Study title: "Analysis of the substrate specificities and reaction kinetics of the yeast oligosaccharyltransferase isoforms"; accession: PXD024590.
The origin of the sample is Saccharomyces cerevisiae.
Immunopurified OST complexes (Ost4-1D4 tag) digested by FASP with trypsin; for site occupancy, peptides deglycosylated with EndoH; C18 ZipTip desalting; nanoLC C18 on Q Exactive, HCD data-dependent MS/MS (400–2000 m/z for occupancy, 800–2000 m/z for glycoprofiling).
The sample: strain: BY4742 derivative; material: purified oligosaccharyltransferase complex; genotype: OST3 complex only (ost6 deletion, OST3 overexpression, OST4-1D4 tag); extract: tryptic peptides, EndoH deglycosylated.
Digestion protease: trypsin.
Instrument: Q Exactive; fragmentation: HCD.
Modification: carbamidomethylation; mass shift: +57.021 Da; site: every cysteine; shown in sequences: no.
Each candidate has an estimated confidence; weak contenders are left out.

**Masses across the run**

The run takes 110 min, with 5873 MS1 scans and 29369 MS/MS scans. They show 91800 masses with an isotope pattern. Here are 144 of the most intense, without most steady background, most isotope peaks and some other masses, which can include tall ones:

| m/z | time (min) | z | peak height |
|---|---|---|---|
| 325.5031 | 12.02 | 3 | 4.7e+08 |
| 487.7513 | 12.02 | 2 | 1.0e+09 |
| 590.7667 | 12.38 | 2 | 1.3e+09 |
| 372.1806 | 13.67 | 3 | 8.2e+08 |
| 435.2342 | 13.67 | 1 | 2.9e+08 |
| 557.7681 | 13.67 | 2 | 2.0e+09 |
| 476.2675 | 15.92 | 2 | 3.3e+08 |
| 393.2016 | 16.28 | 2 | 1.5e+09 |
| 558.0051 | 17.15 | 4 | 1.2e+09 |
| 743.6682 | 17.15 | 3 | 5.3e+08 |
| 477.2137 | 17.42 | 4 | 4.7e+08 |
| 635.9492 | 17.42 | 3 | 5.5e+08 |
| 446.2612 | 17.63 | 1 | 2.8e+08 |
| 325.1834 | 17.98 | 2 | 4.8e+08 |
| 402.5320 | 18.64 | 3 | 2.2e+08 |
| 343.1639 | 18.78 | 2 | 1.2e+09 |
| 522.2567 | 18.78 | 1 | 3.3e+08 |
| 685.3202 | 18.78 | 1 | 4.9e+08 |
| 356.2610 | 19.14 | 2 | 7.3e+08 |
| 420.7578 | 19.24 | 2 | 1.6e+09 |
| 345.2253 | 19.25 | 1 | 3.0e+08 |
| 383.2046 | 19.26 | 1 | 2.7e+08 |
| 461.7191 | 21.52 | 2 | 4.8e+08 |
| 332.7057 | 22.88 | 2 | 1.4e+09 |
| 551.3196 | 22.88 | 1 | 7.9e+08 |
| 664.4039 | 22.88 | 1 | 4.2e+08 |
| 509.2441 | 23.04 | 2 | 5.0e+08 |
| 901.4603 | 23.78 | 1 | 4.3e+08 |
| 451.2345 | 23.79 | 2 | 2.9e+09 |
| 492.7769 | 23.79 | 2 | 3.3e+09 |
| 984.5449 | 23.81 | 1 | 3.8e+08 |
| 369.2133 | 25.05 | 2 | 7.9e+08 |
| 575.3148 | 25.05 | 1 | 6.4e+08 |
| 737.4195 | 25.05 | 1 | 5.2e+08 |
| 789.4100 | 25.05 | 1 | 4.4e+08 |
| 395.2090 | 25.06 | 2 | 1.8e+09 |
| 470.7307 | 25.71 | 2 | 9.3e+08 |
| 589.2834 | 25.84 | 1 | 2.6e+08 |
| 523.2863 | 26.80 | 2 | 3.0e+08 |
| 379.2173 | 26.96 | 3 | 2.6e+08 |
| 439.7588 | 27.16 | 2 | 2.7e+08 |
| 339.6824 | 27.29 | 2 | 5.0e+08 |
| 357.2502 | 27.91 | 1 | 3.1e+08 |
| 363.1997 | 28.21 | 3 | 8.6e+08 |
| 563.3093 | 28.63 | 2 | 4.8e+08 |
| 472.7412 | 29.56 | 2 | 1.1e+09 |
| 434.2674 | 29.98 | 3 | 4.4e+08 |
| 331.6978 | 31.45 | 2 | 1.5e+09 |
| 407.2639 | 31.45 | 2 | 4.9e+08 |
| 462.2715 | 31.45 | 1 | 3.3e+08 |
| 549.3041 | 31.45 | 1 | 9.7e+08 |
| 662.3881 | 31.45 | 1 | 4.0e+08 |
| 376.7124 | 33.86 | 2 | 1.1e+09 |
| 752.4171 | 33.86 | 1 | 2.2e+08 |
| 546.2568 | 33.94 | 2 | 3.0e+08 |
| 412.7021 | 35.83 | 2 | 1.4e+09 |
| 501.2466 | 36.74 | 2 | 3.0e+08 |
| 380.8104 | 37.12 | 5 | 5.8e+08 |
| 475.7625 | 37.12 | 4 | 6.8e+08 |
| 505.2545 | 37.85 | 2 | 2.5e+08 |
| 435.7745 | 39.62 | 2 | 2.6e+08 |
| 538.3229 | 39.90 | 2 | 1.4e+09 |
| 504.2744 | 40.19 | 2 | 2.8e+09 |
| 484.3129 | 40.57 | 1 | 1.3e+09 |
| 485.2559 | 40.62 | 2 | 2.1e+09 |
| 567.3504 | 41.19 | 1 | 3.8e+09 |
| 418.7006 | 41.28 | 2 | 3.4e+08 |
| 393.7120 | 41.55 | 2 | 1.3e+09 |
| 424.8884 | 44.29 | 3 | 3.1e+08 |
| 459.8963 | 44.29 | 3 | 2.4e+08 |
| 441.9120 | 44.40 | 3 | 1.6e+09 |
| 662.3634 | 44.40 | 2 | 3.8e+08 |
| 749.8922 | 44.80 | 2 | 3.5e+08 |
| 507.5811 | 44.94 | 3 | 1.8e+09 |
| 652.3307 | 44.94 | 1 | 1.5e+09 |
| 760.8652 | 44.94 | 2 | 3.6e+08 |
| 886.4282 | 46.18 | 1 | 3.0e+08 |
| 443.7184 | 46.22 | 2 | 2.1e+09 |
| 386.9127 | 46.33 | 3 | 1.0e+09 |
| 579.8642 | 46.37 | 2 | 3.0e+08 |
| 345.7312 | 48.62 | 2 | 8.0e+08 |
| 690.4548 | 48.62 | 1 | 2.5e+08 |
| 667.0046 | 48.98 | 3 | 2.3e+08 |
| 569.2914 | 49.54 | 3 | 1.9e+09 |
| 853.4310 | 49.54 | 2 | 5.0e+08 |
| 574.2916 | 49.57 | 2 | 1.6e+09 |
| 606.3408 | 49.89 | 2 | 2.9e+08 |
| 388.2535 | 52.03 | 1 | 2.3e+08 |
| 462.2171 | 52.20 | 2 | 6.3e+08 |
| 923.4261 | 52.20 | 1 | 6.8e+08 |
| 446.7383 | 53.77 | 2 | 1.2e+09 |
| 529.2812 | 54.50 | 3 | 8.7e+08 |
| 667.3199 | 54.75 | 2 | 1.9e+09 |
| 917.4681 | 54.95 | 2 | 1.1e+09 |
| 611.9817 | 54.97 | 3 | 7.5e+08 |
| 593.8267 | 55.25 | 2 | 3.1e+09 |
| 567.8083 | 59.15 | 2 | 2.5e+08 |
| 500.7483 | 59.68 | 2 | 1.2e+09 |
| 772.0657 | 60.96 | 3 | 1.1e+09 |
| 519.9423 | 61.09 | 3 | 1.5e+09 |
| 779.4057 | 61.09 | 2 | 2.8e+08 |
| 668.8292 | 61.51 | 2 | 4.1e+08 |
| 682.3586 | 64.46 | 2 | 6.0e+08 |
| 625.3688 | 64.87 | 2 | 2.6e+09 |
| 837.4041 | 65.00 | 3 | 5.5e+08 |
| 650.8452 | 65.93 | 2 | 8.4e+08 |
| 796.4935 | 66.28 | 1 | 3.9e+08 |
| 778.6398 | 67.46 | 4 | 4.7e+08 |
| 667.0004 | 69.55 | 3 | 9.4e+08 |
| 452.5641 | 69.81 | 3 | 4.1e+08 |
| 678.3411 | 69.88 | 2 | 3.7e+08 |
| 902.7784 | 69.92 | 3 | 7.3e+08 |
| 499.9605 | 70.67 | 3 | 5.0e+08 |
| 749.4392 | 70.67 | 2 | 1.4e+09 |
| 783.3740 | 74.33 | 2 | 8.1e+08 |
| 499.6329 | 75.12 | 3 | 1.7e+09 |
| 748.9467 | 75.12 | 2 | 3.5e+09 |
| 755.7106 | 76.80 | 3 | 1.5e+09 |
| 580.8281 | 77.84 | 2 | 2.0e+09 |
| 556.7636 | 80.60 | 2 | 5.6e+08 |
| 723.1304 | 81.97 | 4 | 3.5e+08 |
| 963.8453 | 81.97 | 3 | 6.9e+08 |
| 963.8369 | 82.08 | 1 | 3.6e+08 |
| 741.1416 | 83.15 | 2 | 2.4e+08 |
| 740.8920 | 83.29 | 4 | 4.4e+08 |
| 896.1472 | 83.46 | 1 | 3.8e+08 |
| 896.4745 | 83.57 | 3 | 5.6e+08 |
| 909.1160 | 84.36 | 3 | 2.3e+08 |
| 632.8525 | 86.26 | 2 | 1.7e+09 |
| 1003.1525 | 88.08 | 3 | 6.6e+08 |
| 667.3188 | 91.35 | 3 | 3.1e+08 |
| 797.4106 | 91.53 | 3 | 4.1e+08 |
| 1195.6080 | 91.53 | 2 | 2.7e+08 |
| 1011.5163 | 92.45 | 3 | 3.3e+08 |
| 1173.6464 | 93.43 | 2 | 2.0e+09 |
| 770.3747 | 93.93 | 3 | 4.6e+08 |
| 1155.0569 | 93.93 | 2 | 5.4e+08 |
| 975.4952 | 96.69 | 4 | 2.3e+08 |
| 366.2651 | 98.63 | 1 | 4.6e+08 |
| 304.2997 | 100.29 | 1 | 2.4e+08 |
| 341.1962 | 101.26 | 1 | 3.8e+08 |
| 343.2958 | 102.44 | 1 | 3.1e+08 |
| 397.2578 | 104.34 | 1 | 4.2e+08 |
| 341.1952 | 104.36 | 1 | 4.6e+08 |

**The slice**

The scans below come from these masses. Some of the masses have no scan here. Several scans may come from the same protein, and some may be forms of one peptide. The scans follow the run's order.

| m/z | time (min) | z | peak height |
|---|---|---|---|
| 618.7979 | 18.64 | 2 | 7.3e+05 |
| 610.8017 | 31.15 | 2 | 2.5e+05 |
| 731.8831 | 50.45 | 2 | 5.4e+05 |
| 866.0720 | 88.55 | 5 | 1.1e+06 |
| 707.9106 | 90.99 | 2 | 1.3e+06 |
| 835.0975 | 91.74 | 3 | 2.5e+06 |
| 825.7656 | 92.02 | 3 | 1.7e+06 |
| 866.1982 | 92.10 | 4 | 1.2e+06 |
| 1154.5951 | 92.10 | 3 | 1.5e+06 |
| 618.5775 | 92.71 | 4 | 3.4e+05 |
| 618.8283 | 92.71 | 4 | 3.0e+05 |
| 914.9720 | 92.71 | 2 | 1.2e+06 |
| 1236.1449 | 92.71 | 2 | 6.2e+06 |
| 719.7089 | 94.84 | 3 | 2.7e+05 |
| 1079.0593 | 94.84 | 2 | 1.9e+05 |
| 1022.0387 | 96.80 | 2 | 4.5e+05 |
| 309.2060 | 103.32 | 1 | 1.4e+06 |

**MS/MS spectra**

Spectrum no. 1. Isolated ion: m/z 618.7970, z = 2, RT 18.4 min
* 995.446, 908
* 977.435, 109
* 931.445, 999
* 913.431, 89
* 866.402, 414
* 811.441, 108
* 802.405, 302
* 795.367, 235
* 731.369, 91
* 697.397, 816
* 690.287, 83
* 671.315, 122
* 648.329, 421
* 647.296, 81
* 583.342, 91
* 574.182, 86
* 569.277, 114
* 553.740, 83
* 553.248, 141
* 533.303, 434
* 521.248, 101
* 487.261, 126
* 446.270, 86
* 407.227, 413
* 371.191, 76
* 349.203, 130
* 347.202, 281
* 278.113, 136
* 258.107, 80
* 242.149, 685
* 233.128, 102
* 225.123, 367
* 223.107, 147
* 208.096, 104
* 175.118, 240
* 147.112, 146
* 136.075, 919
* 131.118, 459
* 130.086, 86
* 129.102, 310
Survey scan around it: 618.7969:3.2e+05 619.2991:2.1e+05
Assigned peaks: 175.12 y_1, 347.20 y_3, 446.27 y_4, 533.30 y_5, 648.33 y_6, 795.37 y_7, 866.40 y_8, 995.45 y_9, 242.15 b_2, 371.19 b_3, 731.37 y_7-CH4SO, 802.41 y_8-CH4SO, 931.45 y_9-CH4SO, 977.44 y_9-H2O, 553.25 y_10-H2O++, 553.74 y_10-NH3++, 225.12 b_2-NH3, 258.11 QE internal
Candidates:
1) IQEAM(ox)DSVATR, 99%
Source protein: Phosphatidylethanolamine N-methyltransferase (CHO2, P05374)

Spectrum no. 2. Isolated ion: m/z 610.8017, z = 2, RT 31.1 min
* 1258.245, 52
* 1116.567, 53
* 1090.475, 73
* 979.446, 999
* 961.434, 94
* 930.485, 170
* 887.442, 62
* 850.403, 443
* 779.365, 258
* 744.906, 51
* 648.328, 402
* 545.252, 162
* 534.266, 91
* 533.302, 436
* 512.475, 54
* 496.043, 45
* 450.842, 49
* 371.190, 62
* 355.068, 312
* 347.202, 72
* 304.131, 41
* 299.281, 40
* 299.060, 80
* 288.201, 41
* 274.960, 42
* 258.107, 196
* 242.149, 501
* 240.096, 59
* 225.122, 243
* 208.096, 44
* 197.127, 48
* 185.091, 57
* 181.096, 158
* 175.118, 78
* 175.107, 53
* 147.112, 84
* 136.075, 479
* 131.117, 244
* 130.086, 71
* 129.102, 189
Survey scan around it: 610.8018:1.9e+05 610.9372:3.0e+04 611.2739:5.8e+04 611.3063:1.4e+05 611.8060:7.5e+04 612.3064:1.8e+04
Relative to scan 1, this peptide measures about 15.99 Da lighter. The peaks in common include that scan's b_2, b_3, y_1, y_3, y_5 and y_6. Moved by the same mass: scan 1's y_7 to 779.37, y_8 to 850.40, y_9 to 979.45.
Assigned peaks: 175.12 y_1, 347.20 y_3, 533.30 y_5, 648.33 y_6, 779.37 y_7, 850.40 y_8, 979.45 y_9, 242.15 b_2, 371.19 b_3, 961.43 y_9-H2O, 1090.48 y_10-NH3, 545.25 y_10-H2O++, 225.12 b_2-NH3, 240.10 QE-H2O internal, 258.11 QE internal
Candidates:
1) IQEAMDSVATR, 99%
Source protein: Phosphatidylethanolamine N-methyltransferase (CHO2, P05374)

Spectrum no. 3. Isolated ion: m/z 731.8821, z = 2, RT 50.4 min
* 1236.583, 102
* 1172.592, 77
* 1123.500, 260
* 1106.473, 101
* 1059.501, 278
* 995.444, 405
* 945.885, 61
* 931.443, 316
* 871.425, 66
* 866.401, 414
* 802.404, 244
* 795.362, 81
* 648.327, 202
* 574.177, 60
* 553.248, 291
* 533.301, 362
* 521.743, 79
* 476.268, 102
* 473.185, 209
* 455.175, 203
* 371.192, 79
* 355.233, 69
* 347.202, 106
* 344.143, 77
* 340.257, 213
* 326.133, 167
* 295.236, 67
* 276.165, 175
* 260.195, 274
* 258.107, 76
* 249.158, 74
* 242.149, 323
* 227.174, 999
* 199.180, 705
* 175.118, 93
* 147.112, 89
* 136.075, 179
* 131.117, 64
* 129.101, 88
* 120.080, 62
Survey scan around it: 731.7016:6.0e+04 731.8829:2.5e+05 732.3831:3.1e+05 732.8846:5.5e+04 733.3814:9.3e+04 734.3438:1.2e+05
Compared with scan 1, this peptide measures about 226.17 Da heavier. The peaks in common include that scan's y_1, y_3, y_5, y_6, y_7, y_8 and y_9.
Assigned peaks: 175.12 y_1, 276.17 y_2, 347.20 y_3, 533.30 y_5, 648.33 y_6, 795.36 y_7, 866.40 y_8, 995.44 y_9, 1123.50 y_10, 1236.58 y_11, 227.17 b_2, 340.26 b_3, 802.40 y_8-CH4SO, 931.44 y_9-CH4SO, 1059.50 y_10-CH4SO, 1106.47 y_10-NH3, 553.25 y_10-H2O++, 1172.59 y_11-CH4SO, 199.18 a_2, 242.15 IQ internal, 258.11 QE internal, 355.23 LIQ internal, 371.19 IQE internal
Candidates:
1) ILIQEAM(ox)DSVATR, 99%
Source protein: Phosphatidylethanolamine N-methyltransferase (CHO2, P05374)

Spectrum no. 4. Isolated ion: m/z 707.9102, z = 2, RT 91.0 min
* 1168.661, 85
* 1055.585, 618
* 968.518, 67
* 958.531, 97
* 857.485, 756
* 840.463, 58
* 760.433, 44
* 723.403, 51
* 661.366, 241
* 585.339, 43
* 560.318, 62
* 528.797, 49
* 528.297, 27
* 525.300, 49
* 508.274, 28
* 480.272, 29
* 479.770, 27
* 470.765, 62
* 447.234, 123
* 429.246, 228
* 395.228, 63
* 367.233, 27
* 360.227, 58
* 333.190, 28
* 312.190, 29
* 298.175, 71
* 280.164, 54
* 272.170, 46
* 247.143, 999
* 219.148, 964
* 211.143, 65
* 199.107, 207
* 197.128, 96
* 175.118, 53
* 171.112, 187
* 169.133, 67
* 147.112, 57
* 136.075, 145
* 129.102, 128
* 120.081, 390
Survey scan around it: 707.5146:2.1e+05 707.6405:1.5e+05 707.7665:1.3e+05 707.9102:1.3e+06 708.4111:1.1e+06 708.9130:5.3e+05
Assigned peaks: 147.11 y_1, 333.19 y_2, 447.23 y_3, 560.32 y_4, 661.37 y_5, 760.43 y_6, 857.49 y_7, 429.25 y_7++, 958.53 y_8, 479.77 y_8++, 1055.59 y_9, 528.30 y_9++, 1168.66 y_10, 247.14 b_2, 360.23 b_3, 129.10 y_1-H2O, 840.46 y_7-NH3, 470.77 y_8-H2O++, 219.15 a_2, 169.13 PV-CO internal, 171.11 PT-CO internal, 197.13 PV internal, 199.11 PT internal, 211.14 LP internal, 280.16 TPV-H2O internal, 298.18 TPV internal, 312.19 LPT internal, 395.23 PTPV internal, 525.30 PVTLN internal, 120.08 imm F, 480.27 y_8++ M+1
Candidates:
1) FVLPTPVTLNWK, 99%
Source protein: Phosphatidylethanolamine N-methyltransferase (CHO2, P05374)

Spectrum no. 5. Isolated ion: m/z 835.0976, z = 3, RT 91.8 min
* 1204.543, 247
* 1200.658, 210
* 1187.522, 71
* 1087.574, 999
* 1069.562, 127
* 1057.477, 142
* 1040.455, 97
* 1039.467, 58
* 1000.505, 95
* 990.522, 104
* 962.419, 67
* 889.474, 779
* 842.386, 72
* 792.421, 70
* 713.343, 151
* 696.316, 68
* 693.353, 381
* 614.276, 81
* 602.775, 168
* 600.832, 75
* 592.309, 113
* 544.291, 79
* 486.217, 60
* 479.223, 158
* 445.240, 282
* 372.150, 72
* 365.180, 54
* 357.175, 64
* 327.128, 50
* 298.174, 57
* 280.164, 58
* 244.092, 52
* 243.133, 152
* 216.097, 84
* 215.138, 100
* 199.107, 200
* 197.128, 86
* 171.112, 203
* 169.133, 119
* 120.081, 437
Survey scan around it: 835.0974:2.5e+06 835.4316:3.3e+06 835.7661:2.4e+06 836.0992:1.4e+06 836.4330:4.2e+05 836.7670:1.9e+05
Assigned peaks: 365.18 y_2, 479.22 y_3, 592.31 y_4, 693.35 y_5, 792.42 y_6, 889.47 y_7, 445.24 y_7++, 990.52 y_8, 1087.57 y_9, 544.29 y_9++, 1200.66 y_10, 600.83 y_10++, 243.13 b_2, 357.18 b_3, 486.22 b_4, 614.28 b_5, 713.34 b_6, 842.39 b_7, 1057.48 b_9, 1204.54 b_10, 1069.56 y_9-H2O, 696.32 b_6-NH3, 1039.47 b_9-H2O, 1040.46 b_9-NH3, 1187.52 b_10-NH3, 215.14 a_2, 169.13 PV-CO internal, 171.11 PT-CO internal, 197.13 PV internal, 199.11 PT internal, 216.10 TN internal, 244.09 EN internal, 280.16 TPV-H2O internal, 298.17 TPV internal, 372.15 NEQ internal, 120.08 imm F
Candidates:
1) IENEQVETNFVLPTPVTLNW(diox)K, 90%
Source protein: Phosphatidylethanolamine N-methyltransferase (CHO2, P05374)

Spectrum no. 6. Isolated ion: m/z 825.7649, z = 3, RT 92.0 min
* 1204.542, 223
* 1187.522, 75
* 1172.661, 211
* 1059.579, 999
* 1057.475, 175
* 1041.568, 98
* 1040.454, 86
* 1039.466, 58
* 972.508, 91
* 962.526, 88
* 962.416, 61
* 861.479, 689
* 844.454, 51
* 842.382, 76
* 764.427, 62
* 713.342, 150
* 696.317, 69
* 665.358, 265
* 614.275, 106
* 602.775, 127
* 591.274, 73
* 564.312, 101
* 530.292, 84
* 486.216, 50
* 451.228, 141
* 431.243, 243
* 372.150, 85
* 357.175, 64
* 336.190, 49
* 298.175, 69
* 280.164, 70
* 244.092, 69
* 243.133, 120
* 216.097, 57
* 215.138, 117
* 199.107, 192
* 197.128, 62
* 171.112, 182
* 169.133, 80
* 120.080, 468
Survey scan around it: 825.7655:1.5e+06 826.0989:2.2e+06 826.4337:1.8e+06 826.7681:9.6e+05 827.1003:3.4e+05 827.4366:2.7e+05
Compared with scan 5, the neutral mass is about 28.00 Da lighter. Recurring here: that scan's b_2, b_3, b_4, b_5, b_6, b_7, b_9 and b_10. Moved by the same mass: scan 5's y_3 to 451.23, y_4 to 564.31, y_5 to 665.36, y_6 to 764.43, y_7 to 861.48.
Assigned peaks: 451.23 y_3, 564.31 y_4, 665.36 y_5, 764.43 y_6, 861.48 y_7, 431.24 y_7++, 962.53 y_8, 1059.58 y_9, 530.29 y_9++, 1172.66 y_10, 243.13 b_2, 357.18 b_3, 486.22 b_4, 614.28 b_5, 713.34 b_6, 842.38 b_7, 1057.48 b_9, 1204.54 b_10, 844.45 y_7-NH3, 1041.57 y_9-H2O, 696.32 b_6-NH3, 1039.47 b_9-H2O, 1040.45 b_9-NH3, 1187.52 b_10-NH3, 215.14 a_2, 169.13 PV-CO internal, 171.11 PT-CO internal, 197.13 PV internal, 199.11 PT internal, 216.10 TN internal, 244.09 EN internal, 280.16 TPV-H2O internal, 298.18 TPV internal, 372.15 NEQ internal, 120.08 imm F
Candidates:
1) IENEQVETNFVLPTPVTLNW(kyn)K, 90%
Source protein: Phosphatidylethanolamine N-methyltransferase (CHO2, P05374)

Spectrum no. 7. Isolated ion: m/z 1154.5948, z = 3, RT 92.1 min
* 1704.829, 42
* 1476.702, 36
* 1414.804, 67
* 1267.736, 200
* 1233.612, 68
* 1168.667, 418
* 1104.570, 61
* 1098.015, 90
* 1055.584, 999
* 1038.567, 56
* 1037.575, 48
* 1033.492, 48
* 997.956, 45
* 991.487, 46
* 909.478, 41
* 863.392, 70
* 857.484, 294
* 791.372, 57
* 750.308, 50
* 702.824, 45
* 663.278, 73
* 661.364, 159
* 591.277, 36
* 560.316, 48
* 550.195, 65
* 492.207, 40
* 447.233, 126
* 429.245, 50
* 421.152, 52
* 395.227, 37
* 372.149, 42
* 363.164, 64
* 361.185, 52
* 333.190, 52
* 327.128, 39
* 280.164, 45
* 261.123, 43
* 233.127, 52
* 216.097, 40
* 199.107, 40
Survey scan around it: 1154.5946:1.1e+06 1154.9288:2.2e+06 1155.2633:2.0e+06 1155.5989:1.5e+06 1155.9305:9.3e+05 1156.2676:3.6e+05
Relative to scan 4, this peptide measures about 2046.96 Da heavier. The peaks in common include that scan's y_2, y_3, y_4, y_5, y_7, y_7++, y_9 and y_10.
Assigned peaks: 333.19 y_2, 447.23 y_3, 560.32 y_4, 661.36 y_5, 857.48 y_7, 429.25 y_7++, 1055.58 y_9, 1168.67 y_10, 1267.74 y_11, 1414.80 y_12, 750.31 b_6, 863.39 b_7, 991.49 b_8, 1104.57 b_9, 1233.61 b_10, 1476.70 b_12, 1098.02 b_18++, 1037.58 y_9-H2O, 1038.57 y_9-NH3, 280.16 b_3-H2O, 199.11 PT internal, 216.10 TN internal, 233.13 PY-CO internal, 261.12 PY internal, 361.19 NFV internal, 363.16 TNF internal, 372.15 NEQ internal, 395.23 PTPV internal, 421.15 PYC internal, 492.21 ETNF internal, 550.20 PYCE internal, 663.28 PYCEL internal, 791.37 PYCELK internal
Candidates:
1) LSPYCELKIENEQVETNFVLPTPVTLNWK, 99%
Source protein: Phosphatidylethanolamine N-methyltransferase (CHO2, P05374)

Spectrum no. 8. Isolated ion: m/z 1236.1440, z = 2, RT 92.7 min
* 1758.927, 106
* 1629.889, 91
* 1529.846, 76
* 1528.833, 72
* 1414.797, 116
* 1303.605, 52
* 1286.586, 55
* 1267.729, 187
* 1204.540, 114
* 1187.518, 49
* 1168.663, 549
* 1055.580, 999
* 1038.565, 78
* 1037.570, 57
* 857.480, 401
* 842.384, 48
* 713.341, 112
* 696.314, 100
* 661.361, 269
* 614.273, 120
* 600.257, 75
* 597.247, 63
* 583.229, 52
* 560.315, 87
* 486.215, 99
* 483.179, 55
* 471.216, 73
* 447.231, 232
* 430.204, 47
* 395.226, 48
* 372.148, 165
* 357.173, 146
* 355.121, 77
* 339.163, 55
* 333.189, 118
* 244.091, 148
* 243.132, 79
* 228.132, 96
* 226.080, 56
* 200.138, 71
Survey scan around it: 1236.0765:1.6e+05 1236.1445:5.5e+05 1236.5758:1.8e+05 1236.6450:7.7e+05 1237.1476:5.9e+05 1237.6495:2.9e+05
Against scan 6, this peptide measures about 4.00 Da lighter. Shared peaks include scan 6's b_2, b_3, b_4, b_5, b_6, b_7 and b_10. Shifted by that mass: scan 6's y_3 to 447.23, y_4 to 560.32, y_5 to 661.36, y_7 to 857.48, y_9 to 1055.58.
Assigned peaks: 333.19 y_2, 447.23 y_3, 560.32 y_4, 661.36 y_5, 857.48 y_7, 1055.58 y_9, 1168.66 y_10, 1267.73 y_11, 1414.80 y_12, 1528.83 y_13, 1629.89 y_14, 1758.93 y_15, 243.13 b_2, 357.17 b_3, 486.22 b_4, 614.27 b_5, 713.34 b_6, 842.38 b_7, 1204.54 b_10, 1303.61 b_11, 430.20 y_3-NH3, 1037.57 y_9-H2O, 339.16 b_3-H2O, 597.25 b_5-NH3, 696.31 b_6-NH3, 1187.52 b_10-NH3, 1286.59 b_11-NH3, 200.14 QV-CO internal, 226.08 EN-H2O internal, 228.13 QV internal, 244.09 EN internal, 372.15 NEQ internal, 395.23 PTPV internal, 471.22 NEQV internal, 1529.85 y_13 M+1
Candidates:
1) IENEQVETNFVLPTPVTLNWK, 99%
Source protein: Phosphatidylethanolamine N-methyltransferase (CHO2, P05374)

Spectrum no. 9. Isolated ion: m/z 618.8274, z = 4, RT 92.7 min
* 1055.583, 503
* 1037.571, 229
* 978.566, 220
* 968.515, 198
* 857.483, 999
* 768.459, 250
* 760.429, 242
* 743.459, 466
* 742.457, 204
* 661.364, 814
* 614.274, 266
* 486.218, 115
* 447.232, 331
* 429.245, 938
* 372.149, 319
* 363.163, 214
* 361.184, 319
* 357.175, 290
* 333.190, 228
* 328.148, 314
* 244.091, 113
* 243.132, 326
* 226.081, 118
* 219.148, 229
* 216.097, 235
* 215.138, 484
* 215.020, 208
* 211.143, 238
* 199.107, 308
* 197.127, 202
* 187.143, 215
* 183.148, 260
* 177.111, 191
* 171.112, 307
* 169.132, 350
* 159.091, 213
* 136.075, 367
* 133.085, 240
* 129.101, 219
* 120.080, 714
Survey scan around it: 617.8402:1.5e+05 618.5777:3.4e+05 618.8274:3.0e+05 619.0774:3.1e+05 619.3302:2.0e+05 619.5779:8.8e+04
Assigned peaks: 333.19 y_2, 447.23 y_3, 661.36 y_5, 760.43 y_6, 857.48 y_7, 429.25 y_7++, 1055.58 y_9, 243.13 b_2, 357.18 b_3, 486.22 b_4, 614.27 b_5, 129.10 y_1-H2O, 1037.57 y_9-H2O, 215.14 a_2, 169.13 PV-CO internal, 171.11 PT-CO internal, 183.15 LP-CO internal, 197.13 PV internal, 199.11 PT internal, 211.14 LP internal, 216.10 TN internal, 226.08 EN-H2O internal, 244.09 EN internal, 361.18 NFV internal, 363.16 TNF internal, 372.15 NEQ internal, 120.08 imm F, 159.09 imm W
Candidates:
1) IENEQVETNFVLPTPVTLNWK at M+1, 98%
Source protein: Phosphatidylethanolamine N-methyltransferase (CHO2, P05374)

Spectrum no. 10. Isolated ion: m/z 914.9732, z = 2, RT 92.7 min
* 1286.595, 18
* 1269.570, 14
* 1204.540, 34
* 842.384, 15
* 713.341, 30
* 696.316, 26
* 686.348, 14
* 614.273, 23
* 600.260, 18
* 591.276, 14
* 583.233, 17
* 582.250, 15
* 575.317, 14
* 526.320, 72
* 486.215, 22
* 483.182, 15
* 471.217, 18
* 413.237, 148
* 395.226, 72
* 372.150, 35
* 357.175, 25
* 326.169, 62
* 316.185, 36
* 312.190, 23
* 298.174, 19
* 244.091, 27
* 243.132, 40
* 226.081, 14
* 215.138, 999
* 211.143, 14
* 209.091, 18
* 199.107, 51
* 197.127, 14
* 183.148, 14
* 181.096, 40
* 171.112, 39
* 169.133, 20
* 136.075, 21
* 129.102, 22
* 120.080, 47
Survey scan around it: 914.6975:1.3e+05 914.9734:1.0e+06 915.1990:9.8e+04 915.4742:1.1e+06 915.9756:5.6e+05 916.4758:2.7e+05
Against scan 8, the neutral mass is about 642.34 Da lighter. The two peak together, so the shorter may have broken off the longer in the ion source. Recurring here: scan 8's b_2, b_3, b_4, b_5, b_6, b_7 and b_10. Shifted by that mass: that scan's y_7 to 215.14 (y_2 here), y_9 to 413.24 (y_4 here), y_10 to 526.32 (y_5 here).
Assigned peaks: 215.14 y_2, 316.19 y_3, 413.24 y_4, 526.32 y_5, 243.13 b_2, 357.18 b_3, 486.22 b_4, 614.27 b_5, 713.34 b_6, 842.38 b_7, 1204.54 b_10, 197.13 y_2-H2O, 298.17 y_3-H2O, 395.23 y_4-H2O, 696.32 b_6-NH3, 171.11 PT-CO internal, 181.10 PT-H2O internal, 183.15 LP-CO internal, 199.11 PT internal, 211.14 LP internal, 226.08 EN-H2O internal, 244.09 EN internal, 312.19 LPT internal, 372.15 NEQ internal, 471.22 NEQV internal, 120.08 imm F
Candidates:
1) IENEQVETNFVLPTPV, 99%
Source protein: Phosphatidylethanolamine N-methyltransferase (CHO2, P05374)

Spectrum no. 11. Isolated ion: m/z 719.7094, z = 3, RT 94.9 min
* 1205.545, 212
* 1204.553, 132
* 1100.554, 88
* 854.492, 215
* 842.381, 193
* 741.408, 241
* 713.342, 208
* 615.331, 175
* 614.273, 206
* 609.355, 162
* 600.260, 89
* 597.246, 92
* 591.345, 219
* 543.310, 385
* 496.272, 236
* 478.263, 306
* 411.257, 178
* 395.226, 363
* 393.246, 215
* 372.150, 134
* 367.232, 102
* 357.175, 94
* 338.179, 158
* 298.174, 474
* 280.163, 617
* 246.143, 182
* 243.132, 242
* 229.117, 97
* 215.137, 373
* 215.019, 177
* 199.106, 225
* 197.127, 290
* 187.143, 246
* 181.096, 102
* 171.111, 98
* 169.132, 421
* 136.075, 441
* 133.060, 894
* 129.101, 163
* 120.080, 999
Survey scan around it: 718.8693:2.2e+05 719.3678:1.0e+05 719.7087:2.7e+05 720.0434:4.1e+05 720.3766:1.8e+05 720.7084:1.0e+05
Compared with scan 8, the neutral mass is about 314.17 Da lighter. Recurring here: that scan's b_2, b_3, b_5, b_6 and b_7. Moved by the same mass: that scan's y_3 to 133.06 (y_1 here), y_4 to 246.14 (y_2 here), y_7 to 543.31 (y_5 here), y_9 to 741.41 (y_7 here), y_10 to 854.49 (y_8 here).
Assigned peaks: 133.06 y_1, 246.14 y_2, 543.31 y_5, 741.41 y_7, 854.49 y_8, 243.13 b_2, 357.18 b_3, 614.27 b_5, 713.34 b_6, 842.38 b_7, 229.12 y_2-NH3, 597.25 b_5-NH3, 215.14 a_2, 169.13 PV-CO internal, 171.11 PT-CO internal, 181.10 PT-H2O internal, 197.13 PV internal, 199.11 PT internal, 280.16 TPV-H2O internal, 298.17 TPV internal, 372.15 NEQ internal, 395.23 PTPV internal, 411.26 VLPT internal, 496.27 PTPVT internal, 609.36 PTPVTL internal, 120.08 imm F
Candidates:
1) IENEQVETNFVLPTPVTLN, 99%
Source protein: Phosphatidylethanolamine N-methyltransferase (CHO2, P05374)

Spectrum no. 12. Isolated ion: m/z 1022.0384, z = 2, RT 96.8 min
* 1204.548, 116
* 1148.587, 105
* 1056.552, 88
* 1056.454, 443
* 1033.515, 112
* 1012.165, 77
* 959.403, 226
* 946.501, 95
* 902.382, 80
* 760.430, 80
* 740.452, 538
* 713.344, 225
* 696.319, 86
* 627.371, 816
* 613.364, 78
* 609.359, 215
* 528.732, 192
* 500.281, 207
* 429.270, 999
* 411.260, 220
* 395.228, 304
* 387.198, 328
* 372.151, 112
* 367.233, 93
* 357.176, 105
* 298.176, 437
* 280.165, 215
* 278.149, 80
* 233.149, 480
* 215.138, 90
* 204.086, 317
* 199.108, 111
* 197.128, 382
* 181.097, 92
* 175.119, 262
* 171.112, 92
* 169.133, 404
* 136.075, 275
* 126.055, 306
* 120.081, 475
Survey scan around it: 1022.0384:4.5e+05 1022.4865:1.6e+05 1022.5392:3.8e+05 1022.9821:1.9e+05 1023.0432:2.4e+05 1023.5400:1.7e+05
Against scan 11, this peptide measures about 114.04 Da lighter. Shared peaks include that scan's b_3 and b_6. Moved by the same mass: scan 11's y_5 to 429.27 (y_4 here), y_7 to 627.37 (y_6 here), y_8 to 740.45 (y_7 here).
Assigned peaks: 233.15 y_2, 429.27 y_4, 627.37 y_6, 740.45 y_7, 357.18 b_3, 713.34 b_6, 1204.55 b_10, 411.26 y_4-H2O, 609.36 y_6-H2O, 696.32 b_6-NH3, 215.14 a_2, 169.13 PV-CO internal, 171.11 PT-CO internal, 181.10 PT-H2O internal, 197.13 PV internal, 199.11 PT internal, 280.17 TPV-H2O internal, 298.18 TPV internal, 372.15 NEQ internal, 395.23 PTPV internal, 120.08 imm F
Candidates:
1) IENEQVETNFVLPTPVTL, 90%
Source protein: Phosphatidylethanolamine N-methyltransferase (CHO2, P05374)

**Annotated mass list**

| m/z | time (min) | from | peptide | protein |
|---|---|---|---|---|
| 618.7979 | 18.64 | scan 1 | IQEAM(ox)DSVATR | CHO2 |
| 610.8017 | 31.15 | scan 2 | IQEAMDSVATR | CHO2 |
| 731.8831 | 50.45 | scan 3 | ILIQEAM(ox)DSVATR | CHO2 |
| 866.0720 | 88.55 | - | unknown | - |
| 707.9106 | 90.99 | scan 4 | FVLPTPVTLNWK | CHO2 |
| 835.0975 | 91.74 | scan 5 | IENEQVETNFVLPTPVTLNW(diox)K | CHO2 |
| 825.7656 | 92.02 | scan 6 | IENEQVETNFVLPTPVTLNW(kyn)K | CHO2 |
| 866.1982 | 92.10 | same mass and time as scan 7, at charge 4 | LSPYCELKIENEQVETNFVLPTPVTLNWK | CHO2 |
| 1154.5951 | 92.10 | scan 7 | LSPYCELKIENEQVETNFVLPTPVTLNWK | CHO2 |
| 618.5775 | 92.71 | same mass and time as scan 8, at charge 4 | IENEQVETNFVLPTPVTLNWK | CHO2 |
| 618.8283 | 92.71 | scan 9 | IENEQVETNFVLPTPVTLNWK at M+1 | CHO2 |
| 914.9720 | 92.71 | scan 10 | IENEQVETNFVLPTPV | CHO2 |
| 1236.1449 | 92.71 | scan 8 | IENEQVETNFVLPTPVTLNWK | CHO2 |
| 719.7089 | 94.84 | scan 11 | IENEQVETNFVLPTPVTLN | CHO2 |
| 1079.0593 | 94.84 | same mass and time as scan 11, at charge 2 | IENEQVETNFVLPTPVTLN | CHO2 |
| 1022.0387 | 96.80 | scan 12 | IENEQVETNFVLPTPVTL | CHO2 |
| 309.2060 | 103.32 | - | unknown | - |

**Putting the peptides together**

- Scans 1, 2, 3, 4, 5, 6, 7, 8, 9, 10, 11 and 12: 8 peptides of Phosphatidylethanolamine N-methyltransferase (CHO2, P05374). These scans cover residues 638-679 of its 869 residues.